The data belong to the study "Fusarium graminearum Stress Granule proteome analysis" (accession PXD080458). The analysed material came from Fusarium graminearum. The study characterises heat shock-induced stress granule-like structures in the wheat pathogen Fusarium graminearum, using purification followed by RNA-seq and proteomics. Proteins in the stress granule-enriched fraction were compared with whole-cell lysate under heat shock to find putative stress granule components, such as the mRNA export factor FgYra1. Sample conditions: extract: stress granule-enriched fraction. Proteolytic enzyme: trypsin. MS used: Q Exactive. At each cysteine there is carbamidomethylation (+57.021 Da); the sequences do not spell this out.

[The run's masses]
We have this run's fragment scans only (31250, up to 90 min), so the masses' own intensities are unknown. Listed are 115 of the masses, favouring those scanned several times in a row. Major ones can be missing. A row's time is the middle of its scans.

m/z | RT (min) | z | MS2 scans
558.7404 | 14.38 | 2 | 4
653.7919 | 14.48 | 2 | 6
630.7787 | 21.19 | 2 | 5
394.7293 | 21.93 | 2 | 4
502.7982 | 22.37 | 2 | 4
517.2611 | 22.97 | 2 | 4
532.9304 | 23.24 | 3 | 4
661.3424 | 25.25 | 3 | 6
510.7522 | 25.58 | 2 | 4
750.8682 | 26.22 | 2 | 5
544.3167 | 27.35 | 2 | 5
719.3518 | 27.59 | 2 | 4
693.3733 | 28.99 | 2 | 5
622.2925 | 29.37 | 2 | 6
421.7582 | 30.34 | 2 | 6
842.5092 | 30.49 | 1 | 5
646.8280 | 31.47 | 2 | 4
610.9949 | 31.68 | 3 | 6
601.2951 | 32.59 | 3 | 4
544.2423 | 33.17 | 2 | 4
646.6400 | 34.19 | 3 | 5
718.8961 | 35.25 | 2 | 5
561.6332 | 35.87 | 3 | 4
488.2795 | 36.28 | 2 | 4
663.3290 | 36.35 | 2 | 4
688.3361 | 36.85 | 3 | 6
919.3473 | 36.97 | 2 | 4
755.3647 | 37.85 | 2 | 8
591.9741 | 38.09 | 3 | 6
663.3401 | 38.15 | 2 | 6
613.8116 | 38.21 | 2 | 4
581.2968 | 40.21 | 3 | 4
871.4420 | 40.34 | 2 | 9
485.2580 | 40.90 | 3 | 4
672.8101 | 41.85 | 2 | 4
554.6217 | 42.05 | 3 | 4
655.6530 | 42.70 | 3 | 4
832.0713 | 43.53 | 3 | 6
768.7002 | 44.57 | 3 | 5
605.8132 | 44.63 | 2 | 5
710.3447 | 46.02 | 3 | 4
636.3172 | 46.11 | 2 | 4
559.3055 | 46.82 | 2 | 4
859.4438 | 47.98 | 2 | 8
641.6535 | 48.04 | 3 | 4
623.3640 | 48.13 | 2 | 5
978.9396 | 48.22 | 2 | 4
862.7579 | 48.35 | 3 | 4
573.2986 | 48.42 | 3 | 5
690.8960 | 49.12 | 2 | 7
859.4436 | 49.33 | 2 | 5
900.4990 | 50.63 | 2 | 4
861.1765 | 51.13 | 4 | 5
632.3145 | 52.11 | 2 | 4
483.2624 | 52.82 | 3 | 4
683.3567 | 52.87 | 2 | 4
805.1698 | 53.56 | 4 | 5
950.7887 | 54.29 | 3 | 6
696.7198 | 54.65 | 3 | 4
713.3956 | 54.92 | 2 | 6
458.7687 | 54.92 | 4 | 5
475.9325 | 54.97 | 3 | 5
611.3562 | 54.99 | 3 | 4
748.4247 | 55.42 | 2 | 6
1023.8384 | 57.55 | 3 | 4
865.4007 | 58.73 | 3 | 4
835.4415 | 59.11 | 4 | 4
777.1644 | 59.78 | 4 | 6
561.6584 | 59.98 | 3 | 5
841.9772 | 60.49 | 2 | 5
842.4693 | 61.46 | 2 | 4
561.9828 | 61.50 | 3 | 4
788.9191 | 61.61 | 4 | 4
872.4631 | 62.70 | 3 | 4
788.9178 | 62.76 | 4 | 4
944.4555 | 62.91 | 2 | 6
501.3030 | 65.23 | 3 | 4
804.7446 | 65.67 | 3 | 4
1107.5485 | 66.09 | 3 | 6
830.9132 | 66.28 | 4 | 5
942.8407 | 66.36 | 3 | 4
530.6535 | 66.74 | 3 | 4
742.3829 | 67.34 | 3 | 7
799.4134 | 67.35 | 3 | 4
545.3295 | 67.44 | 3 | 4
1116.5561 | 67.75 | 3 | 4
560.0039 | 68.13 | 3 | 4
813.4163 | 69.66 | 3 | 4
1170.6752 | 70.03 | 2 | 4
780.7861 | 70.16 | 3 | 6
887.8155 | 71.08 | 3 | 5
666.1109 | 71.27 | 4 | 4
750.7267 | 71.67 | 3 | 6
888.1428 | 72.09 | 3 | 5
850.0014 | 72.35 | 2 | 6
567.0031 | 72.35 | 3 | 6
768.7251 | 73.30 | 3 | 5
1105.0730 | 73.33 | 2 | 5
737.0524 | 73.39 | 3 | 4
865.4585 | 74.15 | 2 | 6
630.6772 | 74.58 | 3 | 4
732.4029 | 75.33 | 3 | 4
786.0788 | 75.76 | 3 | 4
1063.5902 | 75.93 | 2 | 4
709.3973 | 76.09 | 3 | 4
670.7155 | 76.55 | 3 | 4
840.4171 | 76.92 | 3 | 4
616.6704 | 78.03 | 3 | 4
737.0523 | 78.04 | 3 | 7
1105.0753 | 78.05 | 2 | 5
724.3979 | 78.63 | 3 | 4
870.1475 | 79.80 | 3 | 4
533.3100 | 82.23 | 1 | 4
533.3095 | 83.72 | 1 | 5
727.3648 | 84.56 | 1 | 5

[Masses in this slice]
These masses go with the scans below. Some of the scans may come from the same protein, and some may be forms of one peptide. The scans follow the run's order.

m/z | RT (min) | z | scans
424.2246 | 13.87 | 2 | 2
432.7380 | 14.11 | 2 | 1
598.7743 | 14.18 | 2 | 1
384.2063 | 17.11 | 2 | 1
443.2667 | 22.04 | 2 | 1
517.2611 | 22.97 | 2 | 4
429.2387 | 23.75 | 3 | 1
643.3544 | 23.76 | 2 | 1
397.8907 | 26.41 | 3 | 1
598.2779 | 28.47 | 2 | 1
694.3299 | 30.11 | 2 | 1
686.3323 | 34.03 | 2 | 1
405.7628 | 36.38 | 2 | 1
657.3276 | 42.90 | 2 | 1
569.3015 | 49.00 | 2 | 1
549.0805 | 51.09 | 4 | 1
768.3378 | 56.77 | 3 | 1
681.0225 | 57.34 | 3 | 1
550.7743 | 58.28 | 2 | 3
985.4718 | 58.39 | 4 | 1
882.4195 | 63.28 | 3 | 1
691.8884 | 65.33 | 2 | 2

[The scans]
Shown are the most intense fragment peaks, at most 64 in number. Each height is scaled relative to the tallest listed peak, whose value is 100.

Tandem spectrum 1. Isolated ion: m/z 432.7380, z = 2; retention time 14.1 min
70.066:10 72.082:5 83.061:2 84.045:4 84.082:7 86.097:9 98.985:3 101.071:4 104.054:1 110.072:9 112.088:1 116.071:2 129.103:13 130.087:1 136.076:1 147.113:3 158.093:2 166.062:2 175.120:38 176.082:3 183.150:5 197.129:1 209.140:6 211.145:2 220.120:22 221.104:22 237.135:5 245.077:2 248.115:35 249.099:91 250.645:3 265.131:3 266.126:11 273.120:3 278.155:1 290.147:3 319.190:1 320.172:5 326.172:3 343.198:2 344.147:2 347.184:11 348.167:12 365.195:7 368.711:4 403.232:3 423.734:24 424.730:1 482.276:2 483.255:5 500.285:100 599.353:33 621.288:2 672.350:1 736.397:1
Explained peaks:
70.07 → P immonium
72.08 → V immonium
84.05 → Q-NH3 immonium
86.10 → L/I immonium
101.07 → a1
110.07 → H immonium
112.09 → R-NH3 immonium
158.09 → y1-NH3
175.12 → y1
183.15 → PI-CO internal
197.13 → VP internal
209.14 → HV-CO internal
211.15 → PI internal
237.14 → HV internal
248.12 → b2-H2O
249.10 → b2-NH3
250.65 → y4++
266.13 → b2
273.12 → y2-NH3
290.15 → y2
326.17 → PID internal
347.18 → b3-H2O
348.17 → b3-NH3
365.20 → b3
368.71 → y6++
403.23 → y3
423.73 → p-H2O++
482.28 → y4-H2O
483.26 → y4-NH3
500.29 → y4
599.35 → y5
672.35 → b6-H2O
Likeliest peptide: QHVPIDR
Estimated probability: 99%
Lower-ranked matches: none found
Protein: SGNH hydrolase-type esterase domain-containing protein (FUG_LOCUS122105, A0A2H3HJC3, Gibberella zeae)

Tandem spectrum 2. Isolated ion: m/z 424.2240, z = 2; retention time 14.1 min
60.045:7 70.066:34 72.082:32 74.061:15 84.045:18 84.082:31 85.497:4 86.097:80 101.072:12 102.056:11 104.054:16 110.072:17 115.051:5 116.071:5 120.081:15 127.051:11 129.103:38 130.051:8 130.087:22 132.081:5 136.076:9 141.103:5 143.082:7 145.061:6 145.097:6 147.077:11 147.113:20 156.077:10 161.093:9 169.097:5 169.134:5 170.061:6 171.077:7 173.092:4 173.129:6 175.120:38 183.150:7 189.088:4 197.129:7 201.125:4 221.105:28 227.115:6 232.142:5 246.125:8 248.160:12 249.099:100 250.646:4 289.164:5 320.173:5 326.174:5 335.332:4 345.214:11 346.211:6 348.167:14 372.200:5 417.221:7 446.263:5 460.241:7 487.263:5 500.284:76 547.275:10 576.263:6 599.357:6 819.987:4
Relative to scan 1, the neutral mass is about 17.03 Da lighter. Recurring here: that scan's y1, y4, y4++ and y5. Shifted by that mass: scan 1's b2 to 249.10, b3 to 348.17.
Explained peaks:
70.07 → P immonium
72.08 → V immonium
84.05 → a1
86.10 → L/I immonium
101.07 → Q immonium
110.07 → H immonium
169.13 → VP-CO internal
175.12 → y1
197.13 → VP internal
221.11 → a2
249.10 → b2
250.65 → y4++
320.17 → a3
326.17 → PID internal
348.17 → b3
500.28 → y4
599.36 → y5
Likeliest peptide: (-17.03)-QHVPIDR
Estimated probability: 75%
Lower-ranked matches: none of these (confidence 25%)
Protein: SGNH hydrolase-type esterase domain-containing protein (FUG_LOCUS122105, A0A2H3HJC3, Gibberella zeae), if the peptide is right

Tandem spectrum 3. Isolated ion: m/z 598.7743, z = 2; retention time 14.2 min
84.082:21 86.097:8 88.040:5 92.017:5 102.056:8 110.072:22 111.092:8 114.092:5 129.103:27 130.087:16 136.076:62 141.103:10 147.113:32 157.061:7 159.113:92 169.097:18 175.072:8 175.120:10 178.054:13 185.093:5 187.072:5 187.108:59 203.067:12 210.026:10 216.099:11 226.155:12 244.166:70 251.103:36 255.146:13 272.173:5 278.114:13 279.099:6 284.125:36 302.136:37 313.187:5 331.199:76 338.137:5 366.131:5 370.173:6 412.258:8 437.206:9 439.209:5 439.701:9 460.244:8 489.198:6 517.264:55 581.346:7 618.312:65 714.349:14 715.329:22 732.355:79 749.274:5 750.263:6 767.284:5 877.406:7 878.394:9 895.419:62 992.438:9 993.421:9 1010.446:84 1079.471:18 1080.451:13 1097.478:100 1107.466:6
Explained peaks:
84.08 → K-NH3 immonium
88.04 → D immonium
102.06 → E immonium
129.10 → y1-H2O
130.09 → y1-NH3
136.08 → Y immonium
147.11 → y1
159.11 → a2
169.10 → b2-H2O
175.07 → SD-CO internal
185.09 → SP internal
187.07 → GE internal
187.11 → b2
203.07 → SD internal
216.10 → NT internal
226.16 → y2-H2O
244.17 → y2
251.10 → DY-CO internal
278.11 → YN internal
279.10 → DY internal
284.13 → b3-H2O
302.14 → b3
313.19 → y3-H2O
331.20 → y3
366.13 → SDY internal
439.21 → y8-H2O++
439.70 → y8-NH3++
460.24 → y4
517.26 → y5
618.31 → y6
714.35 → y7-H2O
715.33 → y7-NH3
732.36 → y7
877.41 → y8-H2O
878.39 → y8-NH3
895.42 → y8
992.44 → y9-H2O
993.42 → y9-NH3
1010.45 → y9
1079.47 → y10-H2O
1080.45 → y10-NH3
1097.48 → y10
Likeliest peptide: VSDYNTGESPK
Estimated probability: 99%
Lower-ranked matches: none found
Protein: Alpha-1,2-galactosyltransferase (FUG_LOCUS72902, A0A2H3GDY4, Gibberella zeae)

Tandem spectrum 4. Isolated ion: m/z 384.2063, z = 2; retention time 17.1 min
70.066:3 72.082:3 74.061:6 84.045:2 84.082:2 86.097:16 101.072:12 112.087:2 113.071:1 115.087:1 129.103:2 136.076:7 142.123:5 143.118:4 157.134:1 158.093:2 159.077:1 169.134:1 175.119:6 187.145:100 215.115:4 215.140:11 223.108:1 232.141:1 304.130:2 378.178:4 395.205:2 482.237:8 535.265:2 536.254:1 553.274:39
Explained peaks:
74.06 → a1
86.10 → L/I immonium
112.09 → R-NH3 immonium
136.08 → Y immonium
158.09 → y1-NH3
159.08 → AS internal
175.12 → y1
187.15 → a2
215.12 → y2-NH3
215.14 → b2
232.14 → y2
378.18 → y3-NH3
395.21 → y3
482.24 → y4
535.27 → y5-H2O
553.27 → y5
Likeliest peptide: TIASYGR
Estimated probability: 99%
Lower-ranked matches: none found
Protein: Alpha-1,2-galactosyltransferase (FUG_LOCUS72902, A0A2H3GDY4, Gibberella zeae)

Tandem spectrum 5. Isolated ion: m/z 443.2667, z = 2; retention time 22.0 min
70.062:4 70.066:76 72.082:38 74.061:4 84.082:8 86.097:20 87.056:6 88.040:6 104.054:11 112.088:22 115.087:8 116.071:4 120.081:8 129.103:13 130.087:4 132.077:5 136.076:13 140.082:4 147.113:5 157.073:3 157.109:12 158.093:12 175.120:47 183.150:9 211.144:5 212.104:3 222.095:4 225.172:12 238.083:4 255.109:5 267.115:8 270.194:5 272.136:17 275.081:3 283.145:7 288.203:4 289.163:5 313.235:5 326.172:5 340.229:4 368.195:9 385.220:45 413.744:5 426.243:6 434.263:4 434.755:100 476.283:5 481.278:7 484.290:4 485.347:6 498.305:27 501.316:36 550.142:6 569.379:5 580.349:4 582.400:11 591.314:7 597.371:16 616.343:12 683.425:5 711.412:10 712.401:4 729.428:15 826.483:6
Explained peaks:
72.08 → V immonium
86.10 → L/I immonium
87.06 → N immonium
88.04 → D immonium
112.09 → R-NH3 immonium
157.11 → y1-H2O
158.09 → y1-NH3
175.12 → y1
270.19 → b2
272.14 → y2-NH3
289.16 → y2
368.20 → b3-NH3
385.22 → b3
434.26 → p-H2O++
434.76 → p-NH3++
481.28 → b4-NH3
484.29 → y4-NH3
498.31 → b4
501.32 → y4
569.38 → a5
580.35 → b5-NH3
597.37 → b5
616.34 → y5
683.43 → a6
711.41 → b6
712.40 → y6-NH3
729.43 → y6
Likeliest peptide: RLDIVNR
Estimated probability: 99%
Lower-ranked matches: none found
Protein: SGNH hydrolase-type esterase domain-containing protein (FUG_LOCUS122105, A0A2H3HJC3, Gibberella zeae)

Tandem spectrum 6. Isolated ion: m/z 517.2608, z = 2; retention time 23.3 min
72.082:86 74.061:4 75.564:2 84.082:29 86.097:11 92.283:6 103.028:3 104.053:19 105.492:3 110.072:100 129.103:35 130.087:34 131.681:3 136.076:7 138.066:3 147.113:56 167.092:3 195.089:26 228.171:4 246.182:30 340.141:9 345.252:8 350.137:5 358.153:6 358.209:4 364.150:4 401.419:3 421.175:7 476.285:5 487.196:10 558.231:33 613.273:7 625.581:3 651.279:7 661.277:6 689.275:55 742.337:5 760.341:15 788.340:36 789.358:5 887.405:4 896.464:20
Explained peaks:
72.08 → V immonium
84.08 → K-NH3 immonium
104.05 → M immonium
110.07 → H immonium
129.10 → y1-H2O
130.09 → y1-NH3
136.08 → Y immonium
147.11 → y1
167.09 → a2
195.09 → b2
228.17 → y2-H2O
246.18 → y2
340.14 → b3-H2O
345.25 → y3
350.14 → GYE internal
358.15 → b3
364.15 → YEA internal
421.18 → GYEA internal
476.29 → y4
487.20 → b4
558.23 → b5
661.28 → a6
689.28 → b6
788.34 → b7
887.41 → b8
896.46 → y8
Likeliest peptide: HGYEAMVVK
Estimated probability: 99%
Lower-ranked matches: none found
Protein: Alpha-1,2-galactosyltransferase (FUG_LOCUS72902, A0A2H3GDY4, Gibberella zeae)

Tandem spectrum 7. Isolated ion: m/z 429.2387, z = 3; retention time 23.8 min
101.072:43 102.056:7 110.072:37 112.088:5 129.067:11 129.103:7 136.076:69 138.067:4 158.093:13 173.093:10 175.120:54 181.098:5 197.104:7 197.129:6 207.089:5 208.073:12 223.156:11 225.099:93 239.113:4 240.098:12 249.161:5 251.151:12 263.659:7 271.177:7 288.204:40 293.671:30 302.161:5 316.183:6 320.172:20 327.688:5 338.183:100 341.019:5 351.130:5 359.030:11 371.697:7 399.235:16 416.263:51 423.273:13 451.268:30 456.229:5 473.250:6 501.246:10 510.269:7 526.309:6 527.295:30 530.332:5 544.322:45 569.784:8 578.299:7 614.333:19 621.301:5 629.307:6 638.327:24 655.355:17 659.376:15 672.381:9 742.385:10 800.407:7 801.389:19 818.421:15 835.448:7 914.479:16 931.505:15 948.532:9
Explained peaks:
101.07 → Q immonium
110.07 → H immonium
112.09 → R-NH3 immonium
136.08 → Y immonium
158.09 → y1-NH3
175.12 → y1
197.10 → SH-CO internal
207.09 → SH-H2O internal
223.16 → HI-CO internal
225.10 → SH internal
251.15 → HI internal
271.18 → y2-NH3
288.20 → y2
320.17 → b3-H2O
338.18 → b3
371.70 → b6++
399.24 → y3-NH3
416.26 → y3
423.27 → a4
451.27 → b4
501.25 → SHIY internal
526.31 → y4-H2O
527.30 → y4-NH3
544.32 → y4
578.30 → y9-NH3++
614.33 → b5
655.36 → y5-NH3
672.38 → y5
742.39 → b6
818.42 → y6-NH3
835.45 → y6
931.51 → y7-NH3
948.53 → y7
Likeliest peptide: LSHIYQQQLR
Estimated probability: 99%
Lower-ranked matches: none found
Protein: Alpha-1,2-galactosyltransferase (FUG_LOCUS72902, A0A2H3GDY4, Gibberella zeae)

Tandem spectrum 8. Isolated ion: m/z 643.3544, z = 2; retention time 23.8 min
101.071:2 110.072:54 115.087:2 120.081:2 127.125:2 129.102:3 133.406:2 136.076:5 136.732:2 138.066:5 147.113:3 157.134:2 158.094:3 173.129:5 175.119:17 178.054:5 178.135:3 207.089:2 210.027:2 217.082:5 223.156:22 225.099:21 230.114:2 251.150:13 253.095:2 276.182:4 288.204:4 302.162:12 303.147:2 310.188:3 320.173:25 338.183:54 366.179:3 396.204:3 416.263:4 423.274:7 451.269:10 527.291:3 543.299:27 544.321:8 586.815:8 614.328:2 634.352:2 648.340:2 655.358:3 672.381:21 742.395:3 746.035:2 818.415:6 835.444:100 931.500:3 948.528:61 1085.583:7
The same neutral mass as scan 7, at another charge and at about the same time. The peaks in common include scan 7's b6, y1, y2, y3, y4, y5, y6 and y7.
Explained peaks:
101.07 → Q immonium
110.07 → H immonium
136.08 → Y immonium
158.09 → y1-NH3
173.13 → a2
175.12 → y1
207.09 → SH-H2O internal
223.16 → HI-CO internal
225.10 → SH internal
251.15 → HI internal
288.20 → y2
310.19 → a3
320.17 → b3-H2O
338.18 → b3
416.26 → y3
423.27 → a4
451.27 → b4
527.29 → y4-NH3
543.30 → y8++
544.32 → y4
586.82 → y9++
614.33 → b5
634.35 → p-H2O++
655.36 → y5-NH3
672.38 → y5
742.40 → b6
818.42 → y6-NH3
835.44 → y6
931.50 → y7-NH3
948.53 → y7
1085.58 → y8
Likeliest peptide: LSHIYQQQLR
Estimated probability: 99%
Lower-ranked matches: none found
Protein: Alpha-1,2-galactosyltransferase (FUG_LOCUS72902, A0A2H3GDY4, Gibberella zeae)

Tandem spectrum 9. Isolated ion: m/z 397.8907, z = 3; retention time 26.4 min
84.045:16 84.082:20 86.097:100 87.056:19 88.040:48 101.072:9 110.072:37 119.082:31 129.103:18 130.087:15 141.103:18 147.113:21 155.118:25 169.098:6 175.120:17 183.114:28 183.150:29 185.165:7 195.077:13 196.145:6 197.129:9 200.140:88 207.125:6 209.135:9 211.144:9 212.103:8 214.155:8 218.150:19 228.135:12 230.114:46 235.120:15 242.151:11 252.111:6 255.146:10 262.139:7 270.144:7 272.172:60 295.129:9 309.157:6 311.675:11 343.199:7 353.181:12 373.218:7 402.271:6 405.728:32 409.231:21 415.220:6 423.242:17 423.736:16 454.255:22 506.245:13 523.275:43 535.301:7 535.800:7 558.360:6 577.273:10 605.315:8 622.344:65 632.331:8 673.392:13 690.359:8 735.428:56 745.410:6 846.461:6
Explained peaks:
84.05 → Q-NH3 immonium
86.10 → L/I immonium
87.06 → a1
101.07 → Q immonium
110.07 → H immonium
175.12 → y1
200.14 → a2
207.13 → HP-CO internal
212.10 → TQ-H2O internal
214.16 → QI-CO internal
228.14 → b2
230.11 → TQ internal
235.12 → HP internal
242.15 → QI internal
252.11 → NH internal
255.15 → y2-NH3
262.14 → y4++
272.17 → y2
311.68 → y5++
343.20 → LTQ internal
409.23 → y3
423.74 → y7-NH3++
506.25 → y4-NH3
523.28 → y4
605.32 → y5-NH3
622.34 → y5
735.43 → y6
846.46 → y7-NH3
Likeliest peptide: NLTQIVNHPR
Estimated probability: 99%
Lower-ranked matches: none found
Protein: SGNH hydrolase-type esterase domain-containing protein (FUG_LOCUS122105, A0A2H3HJC3, Gibberella zeae)

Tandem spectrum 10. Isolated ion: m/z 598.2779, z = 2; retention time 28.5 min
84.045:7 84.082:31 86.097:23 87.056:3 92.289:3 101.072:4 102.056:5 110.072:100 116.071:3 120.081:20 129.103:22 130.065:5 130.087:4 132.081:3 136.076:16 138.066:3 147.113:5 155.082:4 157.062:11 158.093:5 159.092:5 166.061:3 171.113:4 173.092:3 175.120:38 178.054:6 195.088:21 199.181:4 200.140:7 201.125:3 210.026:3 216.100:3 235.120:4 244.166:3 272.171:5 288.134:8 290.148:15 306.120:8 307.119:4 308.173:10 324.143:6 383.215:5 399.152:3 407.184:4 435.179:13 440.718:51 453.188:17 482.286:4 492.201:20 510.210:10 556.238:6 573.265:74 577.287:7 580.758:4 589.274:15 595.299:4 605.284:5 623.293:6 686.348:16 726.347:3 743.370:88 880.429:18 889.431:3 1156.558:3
Explained peaks:
84.05 → E-H2O immonium
86.10 → L/I immonium
102.06 → a1
110.07 → H immonium
155.08 → PG internal
158.09 → y1-NH3
159.09 → W immonium
171.11 → GL internal
175.12 → y1
195.09 → HG internal
288.13 → a2
290.15 → y2
308.17 → HGL internal
324.14 → WH internal
399.15 → PGED internal
435.18 → b3-H2O
440.72 → y8++
453.19 → b3
492.20 → b4-H2O
510.21 → b4
556.24 → y5-NH3
573.27 → y5
589.27 → p-H2O++
595.30 → a5
605.28 → b5-H2O
623.29 → b5
686.35 → y6
726.35 → y7-NH3
743.37 → y7
880.43 → y8
Likeliest peptide: EWHGLPGEDR
Estimated probability: 99%
Lower-ranked matches: none found
Protein: SGNH hydrolase-type esterase domain-containing protein (FUG_LOCUS122105, A0A2H3HJC3, Gibberella zeae)

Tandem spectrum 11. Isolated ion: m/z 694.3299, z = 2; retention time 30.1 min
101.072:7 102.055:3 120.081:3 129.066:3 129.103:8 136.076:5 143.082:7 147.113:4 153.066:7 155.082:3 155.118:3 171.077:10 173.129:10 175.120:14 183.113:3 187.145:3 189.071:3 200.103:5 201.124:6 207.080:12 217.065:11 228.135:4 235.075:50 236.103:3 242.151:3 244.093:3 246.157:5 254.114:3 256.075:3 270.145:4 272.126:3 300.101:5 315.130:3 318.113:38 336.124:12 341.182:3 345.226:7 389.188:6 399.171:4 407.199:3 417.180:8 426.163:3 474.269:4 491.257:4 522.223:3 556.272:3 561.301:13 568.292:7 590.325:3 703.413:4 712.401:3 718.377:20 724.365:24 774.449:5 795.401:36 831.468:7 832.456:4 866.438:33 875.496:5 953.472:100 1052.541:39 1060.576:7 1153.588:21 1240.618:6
Explained peaks:
102.06 → E immonium
136.08 → Y immonium
143.08 → AA internal
171.08 → b2-CH4SO
173.13 → TV-CO internal
175.12 → y1
183.11 → TV-H2O internal
201.12 → TV internal
207.08 → a2
217.07 → b2-H2O
235.08 → b2
246.16 → y2
272.13 → b3-CH4SO
318.11 → b3-H2O
336.12 → b3
345.23 → y3
417.18 → b4-H2O
474.27 → y4
522.22 → b5
561.30 → y5
568.29 → y11-H2O++
724.37 → y6
795.40 → y7
866.44 → y8
953.47 → y9
1052.54 → y10
1153.59 → y11
1240.62 → y12
Likeliest peptide: M(+15.99)STVSAAYSEVAR
Estimated probability: 99%
Lower-ranked matches: none found
Protein: SGNH hydrolase-type esterase domain-containing protein (FUG_LOCUS122105, A0A2H3HJC3, Gibberella zeae)

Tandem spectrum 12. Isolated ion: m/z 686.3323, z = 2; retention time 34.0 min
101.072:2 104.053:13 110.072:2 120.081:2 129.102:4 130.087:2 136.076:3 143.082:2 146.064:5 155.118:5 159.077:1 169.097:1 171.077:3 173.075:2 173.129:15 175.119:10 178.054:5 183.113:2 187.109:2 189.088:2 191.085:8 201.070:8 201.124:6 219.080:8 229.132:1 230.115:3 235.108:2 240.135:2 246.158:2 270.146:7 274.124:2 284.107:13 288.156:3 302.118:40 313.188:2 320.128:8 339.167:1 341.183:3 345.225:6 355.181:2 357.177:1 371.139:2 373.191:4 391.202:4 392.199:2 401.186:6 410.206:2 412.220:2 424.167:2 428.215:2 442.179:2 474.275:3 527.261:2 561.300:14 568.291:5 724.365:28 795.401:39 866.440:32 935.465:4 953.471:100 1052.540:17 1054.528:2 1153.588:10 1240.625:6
Relative to scan 11, this peptide measures about 16.00 Da lighter. The peaks in common include scan 11's y5, y6, y7, y8, y9, y10, y11 and y12. Shifted by that mass: that scan's b2 to 219.08, b3 to 320.13.
Explained peaks:
104.05 → M immonium
136.08 → Y immonium
143.08 → AA internal
159.08 → SA internal
169.10 → VS-H2O internal
171.08 → ST-H2O internal
173.13 → TV-CO internal
175.12 → y1
183.11 → TV-H2O internal
187.11 → VS internal
189.09 → ST internal
191.09 → a2
201.07 → b2-H2O
201.12 → TV internal
219.08 → b2
229.13 → y2-NH3
230.12 → SAA internal
235.11 → AY internal
246.16 → y2
270.15 → STV-H2O internal
288.16 → STV internal
302.12 → b3-H2O
320.13 → b3
345.23 → y3
401.19 → b4-H2O
561.30 → y5
568.29 → y11-H2O++
724.37 → y6
795.40 → y7
866.44 → y8
935.47 → y9-H2O
953.47 → y9
1052.54 → y10
1153.59 → y11
1240.63 → y12
Likeliest peptide: MSTVSAAYSEVAR
Estimated probability: 99%
Lower-ranked matches: none found
Protein: SGNH hydrolase-type esterase domain-containing protein (FUG_LOCUS122105, A0A2H3HJC3, Gibberella zeae)

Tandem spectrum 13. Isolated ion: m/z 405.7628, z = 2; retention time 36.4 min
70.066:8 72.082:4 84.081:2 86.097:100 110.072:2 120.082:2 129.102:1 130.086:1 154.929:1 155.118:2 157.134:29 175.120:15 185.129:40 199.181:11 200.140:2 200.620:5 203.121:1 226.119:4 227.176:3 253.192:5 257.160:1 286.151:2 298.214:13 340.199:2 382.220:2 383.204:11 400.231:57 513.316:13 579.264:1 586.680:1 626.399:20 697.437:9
Explained peaks:
70.07 → P immonium
86.10 → L/I immonium
157.13 → a2
175.12 → y1
185.13 → b2
199.18 → LI-CO internal
226.12 → PQ internal
227.18 → LI internal
257.16 → y4++
286.15 → y2-NH3
298.21 → b3
382.22 → y3-H2O
383.20 → y3-NH3
400.23 → y3
513.32 → y4
626.40 → y5
697.44 → y6
Likeliest peptide: LALIPQR
Estimated probability: 99%
Lower-ranked matches: none found
Protein: Alpha-1,2-galactosyltransferase (FUG_LOCUS72902, A0A2H3GDY4, Gibberella zeae)

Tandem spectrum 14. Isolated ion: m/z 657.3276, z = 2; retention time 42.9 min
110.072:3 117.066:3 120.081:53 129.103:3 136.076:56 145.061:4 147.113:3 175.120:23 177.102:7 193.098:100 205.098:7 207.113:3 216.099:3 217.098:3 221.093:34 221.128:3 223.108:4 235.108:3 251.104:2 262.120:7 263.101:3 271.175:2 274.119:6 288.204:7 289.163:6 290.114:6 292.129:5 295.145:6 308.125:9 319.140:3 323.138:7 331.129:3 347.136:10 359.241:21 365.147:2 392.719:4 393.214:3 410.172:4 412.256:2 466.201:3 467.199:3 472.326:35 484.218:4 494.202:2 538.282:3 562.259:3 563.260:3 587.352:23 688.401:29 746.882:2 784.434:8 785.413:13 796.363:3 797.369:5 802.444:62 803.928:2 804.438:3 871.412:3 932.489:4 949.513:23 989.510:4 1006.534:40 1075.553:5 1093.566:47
Explained peaks:
117.07 → SG-CO internal
120.08 → F immonium
136.08 → Y immonium
145.06 → SG internal
175.12 → y1
177.10 → GF-CO internal
193.10 → a2
205.10 → GF internal
216.10 → NT internal
221.09 → b2
223.11 → YS-CO internal
251.10 → YS internal
262.12 → FN internal
271.18 → y2-NH3
274.12 → SGF-H2O internal
288.20 → y2
290.11 → b3-H2O
292.13 → SGF internal
308.13 → b3
319.14 → GFN internal
347.14 → b4-H2O
359.24 → y3
365.15 → b4
392.72 → y7-H2O++
393.21 → y7-NH3++
472.33 → y4
494.20 → b5-H2O
538.28 → y10-H2O++
587.35 → y5
688.40 → y6
784.43 → y7-H2O
785.41 → y7-NH3
802.44 → y7
932.49 → y8-NH3
949.51 → y8
989.51 → y9-NH3
1006.53 → y9
1075.55 → y10-H2O
1093.57 → y10
Likeliest peptide: GYSGFNTDIALR
Estimated probability: 99%
Lower-ranked matches: none found
Protein: SGNH hydrolase-type esterase domain-containing protein (FUG_LOCUS122105, A0A2H3HJC3, Gibberella zeae)

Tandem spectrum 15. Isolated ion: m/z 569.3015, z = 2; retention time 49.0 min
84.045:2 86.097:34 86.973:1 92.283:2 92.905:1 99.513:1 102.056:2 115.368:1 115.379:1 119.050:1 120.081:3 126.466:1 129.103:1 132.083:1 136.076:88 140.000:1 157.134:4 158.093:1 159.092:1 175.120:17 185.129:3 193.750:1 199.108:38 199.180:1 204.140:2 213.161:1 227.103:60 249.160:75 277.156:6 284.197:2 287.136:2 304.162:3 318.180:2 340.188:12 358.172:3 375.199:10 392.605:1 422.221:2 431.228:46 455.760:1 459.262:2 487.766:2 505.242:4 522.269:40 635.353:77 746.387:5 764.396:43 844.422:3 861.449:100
Explained peaks:
84.05 → E-H2O immonium
86.10 → L/I immonium
102.06 → E immonium
120.08 → F immonium
136.08 → Y immonium
158.09 → y1-NH3
175.12 → y1
199.11 → PE-CO internal
227.10 → PE internal
249.16 → a2
277.16 → b2
287.14 → y2-NH3
304.16 → y2
318.18 → y5++
340.19 → LPE internal
358.17 → y3-NH3
375.20 → y3
422.22 → y7-H2O++
431.23 → y7++
487.77 → y8++
505.24 → y4-NH3
522.27 → y4
635.35 → y5
746.39 → y6-H2O
764.40 → y6
844.42 → y7-NH3
861.45 → y7
Likeliest peptide: YLPEIFAER
Estimated probability: 99%
Lower-ranked matches: none found
Protein: SGNH hydrolase-type esterase domain-containing protein (FUG_LOCUS122105, A0A2H3HJC3, Gibberella zeae)

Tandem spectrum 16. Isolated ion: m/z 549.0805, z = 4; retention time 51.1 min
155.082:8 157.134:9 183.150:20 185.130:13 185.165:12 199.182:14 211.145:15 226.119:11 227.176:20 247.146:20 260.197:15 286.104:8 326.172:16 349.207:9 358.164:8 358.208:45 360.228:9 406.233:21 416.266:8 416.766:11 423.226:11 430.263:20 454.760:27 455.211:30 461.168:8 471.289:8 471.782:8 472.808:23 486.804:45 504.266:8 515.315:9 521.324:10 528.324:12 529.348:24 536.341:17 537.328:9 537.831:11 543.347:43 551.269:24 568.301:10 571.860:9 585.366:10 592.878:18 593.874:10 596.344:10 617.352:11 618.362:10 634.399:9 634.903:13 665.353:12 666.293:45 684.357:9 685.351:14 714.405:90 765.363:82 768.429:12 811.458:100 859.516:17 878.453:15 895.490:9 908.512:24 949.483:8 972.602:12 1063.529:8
Explained peaks:
157.13 → a2
183.15 → PL-CO internal
185.13 → b2
199.18 → IL-CO internal
211.15 → PL internal
226.12 → PQ internal
227.18 → IL internal
260.20 → y2
326.17 → PLD internal
358.16 → LDE internal
406.23 → y7++
423.23 → PPLD internal
430.26 → b8++
454.76 → y8++
486.80 → b9++
504.27 → y4
521.32 → b5
543.35 → b10++
568.30 → PLDEI internal
592.88 → b11++
617.35 → y5
634.40 → b12-H2O++
634.90 → b12-H2O++ 13C
665.35 → PPLDEI internal
714.41 → y6
811.46 → y7
859.52 → b8
908.51 → y8
972.60 → b9
Likeliest peptide: IAAHKPQILLVTPPPLDEIK
Estimated probability: 99%
Lower-ranked matches: none found
Protein: SGNH hydrolase-type esterase domain-containing protein (FUG_LOCUS122105, A0A2H3HJC3, Gibberella zeae)

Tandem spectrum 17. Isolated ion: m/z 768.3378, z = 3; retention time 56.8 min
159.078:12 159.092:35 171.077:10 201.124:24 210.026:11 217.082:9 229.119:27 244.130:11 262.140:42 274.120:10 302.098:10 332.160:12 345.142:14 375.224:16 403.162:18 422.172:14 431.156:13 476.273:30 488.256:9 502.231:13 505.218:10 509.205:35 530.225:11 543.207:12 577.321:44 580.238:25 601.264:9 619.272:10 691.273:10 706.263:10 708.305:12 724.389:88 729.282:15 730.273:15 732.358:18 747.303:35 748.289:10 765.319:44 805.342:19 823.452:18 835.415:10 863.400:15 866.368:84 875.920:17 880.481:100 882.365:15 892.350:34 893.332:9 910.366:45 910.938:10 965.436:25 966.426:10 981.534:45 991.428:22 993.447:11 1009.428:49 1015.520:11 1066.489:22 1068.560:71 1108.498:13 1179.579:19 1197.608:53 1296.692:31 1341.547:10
Explained peaks:
159.08 → a2
244.13 → y2-H2O
262.14 → y2
302.10 → b3
422.17 → y3
431.16 → b4-H2O
509.21 → y4
530.23 → b5-H2O
580.24 → y5
601.26 → b6-H2O
619.27 → b6
691.27 → y6-NH3
708.31 → y6
732.36 → b7
747.30 → y7-H2O
748.29 → y7-NH3
765.32 → y7
863.40 → b8
866.37 → y8
965.44 → y9
1066.49 → y10
1341.55 → y12
Likeliest peptide: EGDFVALMVDCTVTGQASCDK
Estimated probability: 99%
Lower-ranked matches: none found
Protein: Alpha-1,2-galactosyltransferase (FUG_LOCUS72902, A0A2H3GDY4, Gibberella zeae)
Another precursor seems to contribute: WSETGADYVVESTGVFTTIDK (3+, m/z 769.03): b2 274.12, y3 375.22, b3 403.16, y4 476.27, y5 577.32, y6 724.39, y7 823.45, y8 880.48, b8 910.37, b9 1009.43, y10 1068.56, b10 1108.50, y11 1197.61

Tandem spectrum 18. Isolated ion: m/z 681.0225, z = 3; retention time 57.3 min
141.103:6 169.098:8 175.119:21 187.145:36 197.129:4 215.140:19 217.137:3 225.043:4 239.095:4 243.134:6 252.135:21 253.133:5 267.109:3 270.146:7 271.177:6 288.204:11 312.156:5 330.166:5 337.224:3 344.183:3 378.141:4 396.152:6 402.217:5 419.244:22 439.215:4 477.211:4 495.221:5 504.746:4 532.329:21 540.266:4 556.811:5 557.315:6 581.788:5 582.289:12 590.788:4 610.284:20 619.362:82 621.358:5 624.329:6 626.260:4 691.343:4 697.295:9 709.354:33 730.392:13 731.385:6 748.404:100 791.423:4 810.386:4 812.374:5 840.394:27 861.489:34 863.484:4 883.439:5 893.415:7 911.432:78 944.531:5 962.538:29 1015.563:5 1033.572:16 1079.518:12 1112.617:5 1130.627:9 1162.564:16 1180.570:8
Explained peaks:
141.10 → AP-CO internal
169.10 → AP internal
175.12 → y1
187.15 → a2
197.13 → b2-H2O
215.14 → b2
243.13 → LE internal
252.14 → PAT-H2O internal
267.11 → EH internal
270.15 → PAT internal
271.18 → y2-NH3
288.20 → y2
312.16 → LES-H2O internal
330.17 → LES internal
344.18 → b3
378.14 → EEH-H2O internal
396.15 → EEH internal
402.22 → y3-NH3
419.24 → y3
439.22 → HVMA internal
495.22 → EEHV internal
504.75 → b9++
532.33 → y4
540.27 → b10++
556.81 → y10-H2O++
557.32 → y10-H2O++ 13C
581.79 → b11-H2O++
582.29 → a5
590.79 → b11++
610.28 → b5
619.36 → y5
691.34 → b6-H2O
709.35 → b6
730.39 → y6-H2O
748.40 → y6
840.39 → b7
861.49 → y7
883.44 → a8
893.42 → b8-H2O
911.43 → b8
944.53 → y8-H2O
962.54 → y8
1015.56 → y9-H2O
1033.57 → y9
1079.52 → b10
1112.62 → y10-H2O
1130.63 → y10
1162.56 → b11-H2O
1180.57 → b11
Likeliest peptide: TLEEHVMAPATLESLMIR
Estimated probability: 99%
Lower-ranked matches: none found
Protein: Alpha-1,2-galactosyltransferase (FUG_LOCUS72902, A0A2H3GDY4, Gibberella zeae)

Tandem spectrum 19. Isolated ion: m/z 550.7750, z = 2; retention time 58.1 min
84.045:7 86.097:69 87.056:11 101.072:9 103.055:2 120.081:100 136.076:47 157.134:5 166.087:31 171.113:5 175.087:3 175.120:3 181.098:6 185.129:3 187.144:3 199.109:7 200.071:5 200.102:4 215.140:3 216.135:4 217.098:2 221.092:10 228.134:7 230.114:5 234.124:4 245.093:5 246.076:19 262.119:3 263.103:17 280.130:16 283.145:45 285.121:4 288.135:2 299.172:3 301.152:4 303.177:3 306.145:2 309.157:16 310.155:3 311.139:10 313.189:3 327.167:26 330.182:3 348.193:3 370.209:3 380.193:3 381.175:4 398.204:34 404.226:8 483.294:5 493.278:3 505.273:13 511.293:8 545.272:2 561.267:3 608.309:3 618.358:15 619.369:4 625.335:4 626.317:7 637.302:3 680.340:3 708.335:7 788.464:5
Explained peaks: no ion series assigned
Likeliest peptide: not identified
Several fragments fit a peptide of similar m/z: FGTLVLTQGILTTAGR (3+, m/z 549.99): y1 175.12, y3 303.18, b3 306.15, y4 404.23, y5 505.27, y6 618.36, y8 788.46

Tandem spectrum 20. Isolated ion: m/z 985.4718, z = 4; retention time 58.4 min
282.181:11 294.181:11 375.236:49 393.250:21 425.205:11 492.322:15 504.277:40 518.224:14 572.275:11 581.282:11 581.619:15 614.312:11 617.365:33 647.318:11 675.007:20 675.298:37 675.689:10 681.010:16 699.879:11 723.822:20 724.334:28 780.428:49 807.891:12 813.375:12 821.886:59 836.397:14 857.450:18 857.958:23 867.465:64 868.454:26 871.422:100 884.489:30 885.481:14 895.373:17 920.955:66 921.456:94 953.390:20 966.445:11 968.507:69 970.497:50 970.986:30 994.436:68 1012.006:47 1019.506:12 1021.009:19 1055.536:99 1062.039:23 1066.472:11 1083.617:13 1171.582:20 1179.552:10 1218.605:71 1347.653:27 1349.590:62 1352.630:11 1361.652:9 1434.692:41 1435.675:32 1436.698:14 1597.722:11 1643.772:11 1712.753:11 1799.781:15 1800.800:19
Explained peaks:
294.18 → PPV internal
375.24 → y3
393.25 → PPVV internal
492.32 → PPVVV internal
504.28 → y4
581.28 → b17+++
581.62 → b17+++ 13C
614.31 → b18+++
617.37 → y5
647.32 → b19+++
675.30 → b13++
681.01 → b20+++
723.82 → b14++
780.43 → y6
813.38 → b16-NH3++
821.89 → b16++
867.47 → y7
871.42 → b17++
895.37 → b8
920.96 → b18++
921.46 → b18++ 13C
966.45 → a9
968.51 → y8
970.50 → b19++
994.44 → b9
1012.01 → b20-H2O++
1021.01 → b20++
1055.54 → y9
1062.04 → b21-NH3++
1171.58 → b23++
1218.61 → y10
1347.65 → y11
1349.59 → b13
1352.63 → b26-NH3++
1434.69 → y12
1597.72 → y13
1712.75 → y14
1799.78 → y15
Likeliest peptide: SGSPYHEHVPSGNPPVVVVTVSDYSEYSTSYLESIR
Estimated probability: 99%
Lower-ranked matches: none found
Protein: Alpha-1,2-galactosyltransferase (FUG_LOCUS72902, A0A2H3GDY4, Gibberella zeae)

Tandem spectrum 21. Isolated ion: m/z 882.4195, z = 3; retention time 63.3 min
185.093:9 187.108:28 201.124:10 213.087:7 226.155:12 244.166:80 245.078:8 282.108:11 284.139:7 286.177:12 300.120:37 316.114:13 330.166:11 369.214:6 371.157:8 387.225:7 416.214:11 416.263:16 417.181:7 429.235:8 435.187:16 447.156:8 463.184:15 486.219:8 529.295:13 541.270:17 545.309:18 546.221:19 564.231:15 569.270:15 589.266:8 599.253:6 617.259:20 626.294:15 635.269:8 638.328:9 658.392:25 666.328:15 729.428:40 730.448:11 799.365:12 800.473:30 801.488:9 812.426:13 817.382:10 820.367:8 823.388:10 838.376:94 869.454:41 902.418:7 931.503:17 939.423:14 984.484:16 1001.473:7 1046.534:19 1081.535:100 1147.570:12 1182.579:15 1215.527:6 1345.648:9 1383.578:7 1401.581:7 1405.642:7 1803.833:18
Explained peaks:
226.16 → y2-H2O
244.17 → y2
282.11 → PSD-H2O internal
284.14 → b3-H2O
300.12 → PSD internal
316.11 → DEA internal
369.21 → SLAP internal
371.16 → APSD internal
416.21 → y4
417.18 → b4
447.16 → MDEA internal
463.18 → PSDY internal
529.30 → y5
541.27 → y10++
546.22 → b5
564.23 → PSDYT internal
569.27 → PWLGD internal
589.27 → a6
599.25 → b6-H2O
617.26 → b6
666.33 → PDGPWL internal
799.37 → b8-H2O
812.43 → y7
817.38 → b8
869.45 → y8
984.48 → y9
1081.54 → y10
1182.58 → y11
1345.65 → y12
Likeliest peptide: GLMDEAISLAPSDYTPDGPWLGDPK
Estimated probability: 99%
Lower-ranked matches: none found
Protein: SGNH hydrolase-type esterase domain-containing protein (FUG_LOCUS122105, A0A2H3HJC3, Gibberella zeae)

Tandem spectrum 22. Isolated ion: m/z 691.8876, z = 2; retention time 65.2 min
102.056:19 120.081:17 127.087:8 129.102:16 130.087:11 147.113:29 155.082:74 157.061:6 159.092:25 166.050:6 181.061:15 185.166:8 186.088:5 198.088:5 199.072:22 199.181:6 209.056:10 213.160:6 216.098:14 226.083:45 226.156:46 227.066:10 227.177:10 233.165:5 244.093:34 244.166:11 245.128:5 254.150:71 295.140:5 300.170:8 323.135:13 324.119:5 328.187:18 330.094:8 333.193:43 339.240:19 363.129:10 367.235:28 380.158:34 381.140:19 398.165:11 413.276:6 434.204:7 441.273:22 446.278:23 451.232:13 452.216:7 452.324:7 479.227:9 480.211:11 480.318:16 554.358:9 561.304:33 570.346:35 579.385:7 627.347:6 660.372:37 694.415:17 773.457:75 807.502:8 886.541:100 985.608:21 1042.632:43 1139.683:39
Explained peaks:
102.06 → a1
127.09 → PG-CO internal
129.10 → y1-H2O
130.09 → y1-NH3
147.11 → y1
155.08 → PG internal
159.09 → W immonium
185.17 → VI-CO internal
199.18 → IL-CO internal
213.16 → VI internal
216.10 → a2
226.08 → b2-H2O
227.07 → b2-NH3
227.18 → IL internal
244.09 → b2
254.15 → PGV internal
300.17 → LW internal
323.14 → b3-H2O
324.12 → b3-NH3
328.19 → LVD internal
333.19 → y2
367.24 → PGVI internal
380.16 → b4-H2O
381.14 → b4-NH3
398.17 → b4
441.27 → ILVD internal
446.28 → y3
479.23 → b5-H2O
480.21 → b5-NH3
480.32 → PGVIL internal
561.30 → y4
570.35 → y10++
579.39 → PGVILV internal
660.37 → y5
773.46 → y6
886.54 → y7
985.61 → y8
1042.63 → y9
1139.68 → y10
Likeliest peptide: ENPGVILVDLWK
Estimated probability: 99%
Lower-ranked matches: none found
Protein: SGNH hydrolase-type esterase domain-containing protein (FUG_LOCUS122105, A0A2H3HJC3, Gibberella zeae)

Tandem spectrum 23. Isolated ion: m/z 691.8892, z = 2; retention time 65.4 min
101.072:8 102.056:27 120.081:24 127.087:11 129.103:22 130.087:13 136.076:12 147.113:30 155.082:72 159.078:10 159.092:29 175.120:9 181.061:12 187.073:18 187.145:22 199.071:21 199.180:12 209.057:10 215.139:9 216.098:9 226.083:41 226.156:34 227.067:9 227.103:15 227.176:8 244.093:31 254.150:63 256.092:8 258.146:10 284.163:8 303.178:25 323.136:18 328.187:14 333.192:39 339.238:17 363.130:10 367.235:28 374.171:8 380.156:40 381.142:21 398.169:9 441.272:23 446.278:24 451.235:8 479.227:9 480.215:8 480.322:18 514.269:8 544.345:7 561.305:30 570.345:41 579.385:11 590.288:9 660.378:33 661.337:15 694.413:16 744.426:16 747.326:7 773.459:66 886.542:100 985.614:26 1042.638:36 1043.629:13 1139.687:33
The same precursor as scan 22 and at about the same time. The peaks in common include scan 22's y4, y5, y6, y7, y8, y9, y10 and y10++.
Explained peaks:
102.06 → a1
127.09 → PG-CO internal
129.10 → y1-H2O
130.09 → y1-NH3
147.11 → y1
155.08 → PG internal
159.09 → W immonium
199.18 → IL-CO internal
216.10 → a2
226.08 → b2-H2O
227.07 → b2-NH3
227.18 → IL internal
244.09 → b2
254.15 → PGV internal
323.14 → b3-H2O
328.19 → LVD internal
333.19 → y2
367.24 → PGVI internal
380.16 → b4-H2O
381.14 → b4-NH3
398.17 → b4
441.27 → ILVD internal
446.28 → y3
479.23 → b5-H2O
480.22 → b5-NH3
480.32 → PGVIL internal
514.27 → VDLW internal
561.31 → y4
570.35 → y10++
579.39 → PGVILV internal
660.38 → y5
773.46 → y6
886.54 → y7
985.61 → y8
1042.64 → y9
1139.69 → y10
Likeliest peptide: ENPGVILVDLWK
Estimated probability: 99%
Lower-ranked matches: none found
Protein: SGNH hydrolase-type esterase domain-containing protein (FUG_LOCUS122105, A0A2H3HJC3, Gibberella zeae)

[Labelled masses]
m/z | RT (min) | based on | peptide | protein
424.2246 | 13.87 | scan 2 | (-17.03)-QHVPIDR (uncertain) | SGNH hydrolase-type esterase domain-containing protein (A0A2H3HJC3), if the peptide is right
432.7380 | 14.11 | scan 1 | QHVPIDR | SGNH hydrolase-type esterase domain-containing protein (A0A2H3HJC3)
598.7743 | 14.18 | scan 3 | VSDYNTGESPK | Alpha-1,2-galactosyltransferase (A0A2H3GDY4)
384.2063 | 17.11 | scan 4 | TIASYGR | Alpha-1,2-galactosyltransferase (A0A2H3GDY4)
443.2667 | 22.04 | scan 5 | RLDIVNR | SGNH hydrolase-type esterase domain-containing protein (A0A2H3HJC3)
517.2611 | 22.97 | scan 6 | HGYEAMVVK | Alpha-1,2-galactosyltransferase (A0A2H3GDY4)
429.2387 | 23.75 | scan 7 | LSHIYQQQLR | Alpha-1,2-galactosyltransferase (A0A2H3GDY4)
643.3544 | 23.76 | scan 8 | LSHIYQQQLR | Alpha-1,2-galactosyltransferase (A0A2H3GDY4)
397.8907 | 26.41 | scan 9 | NLTQIVNHPR | SGNH hydrolase-type esterase domain-containing protein (A0A2H3HJC3)
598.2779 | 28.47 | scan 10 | EWHGLPGEDR | SGNH hydrolase-type esterase domain-containing protein (A0A2H3HJC3)
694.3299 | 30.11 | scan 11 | M(+15.99)STVSAAYSEVAR | SGNH hydrolase-type esterase domain-containing protein (A0A2H3HJC3)
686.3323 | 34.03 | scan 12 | MSTVSAAYSEVAR | SGNH hydrolase-type esterase domain-containing protein (A0A2H3HJC3)
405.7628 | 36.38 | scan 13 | LALIPQR | Alpha-1,2-galactosyltransferase (A0A2H3GDY4)
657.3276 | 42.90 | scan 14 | GYSGFNTDIALR | SGNH hydrolase-type esterase domain-containing protein (A0A2H3HJC3)
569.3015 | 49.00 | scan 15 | YLPEIFAER | SGNH hydrolase-type esterase domain-containing protein (A0A2H3HJC3)
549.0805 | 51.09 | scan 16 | IAAHKPQILLVTPPPLDEIK | SGNH hydrolase-type esterase domain-containing protein (A0A2H3HJC3)
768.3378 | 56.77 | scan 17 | EGDFVALMVDCTVTGQASCDK | Alpha-1,2-galactosyltransferase (A0A2H3GDY4)
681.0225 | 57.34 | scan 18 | TLEEHVMAPATLESLMIR | Alpha-1,2-galactosyltransferase (A0A2H3GDY4)
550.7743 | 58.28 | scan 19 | unassigned | -
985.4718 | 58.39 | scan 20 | SGSPYHEHVPSGNPPVVVVTVSDYSEYSTSYLESIR | Alpha-1,2-galactosyltransferase (A0A2H3GDY4)
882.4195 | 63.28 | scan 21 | GLMDEAISLAPSDYTPDGPWLGDPK | SGNH hydrolase-type esterase domain-containing protein (A0A2H3HJC3)
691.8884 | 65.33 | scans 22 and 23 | ENPGVILVDLWK | SGNH hydrolase-type esterase domain-containing protein (A0A2H3HJC3)

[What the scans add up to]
- Scans 1, 5, 9, 10, 11, 12, 14, 15, 16, 21, 22 and 23: 10 peptides of SGNH hydrolase-type esterase domain-containing protein (FUG_LOCUS122105, A0A2H3HJC3, Gibberella zeae). These scans cover residues 39-66, 94-100, 104-133, 149-161, 166-202 and 238-247 of its 269 residues. Scan 2 may belong here too.
- Scans 3, 4, 6, 7, 8, 13, 17, 18 and 20: 8 peptides of Alpha-1,2-galactosyltransferase (FUG_LOCUS72902, A0A2H3GDY4, Gibberella zeae). These scans cover residues 54-89, 99-118, 154-171, 256-269 and 278-308 of its 316 residues.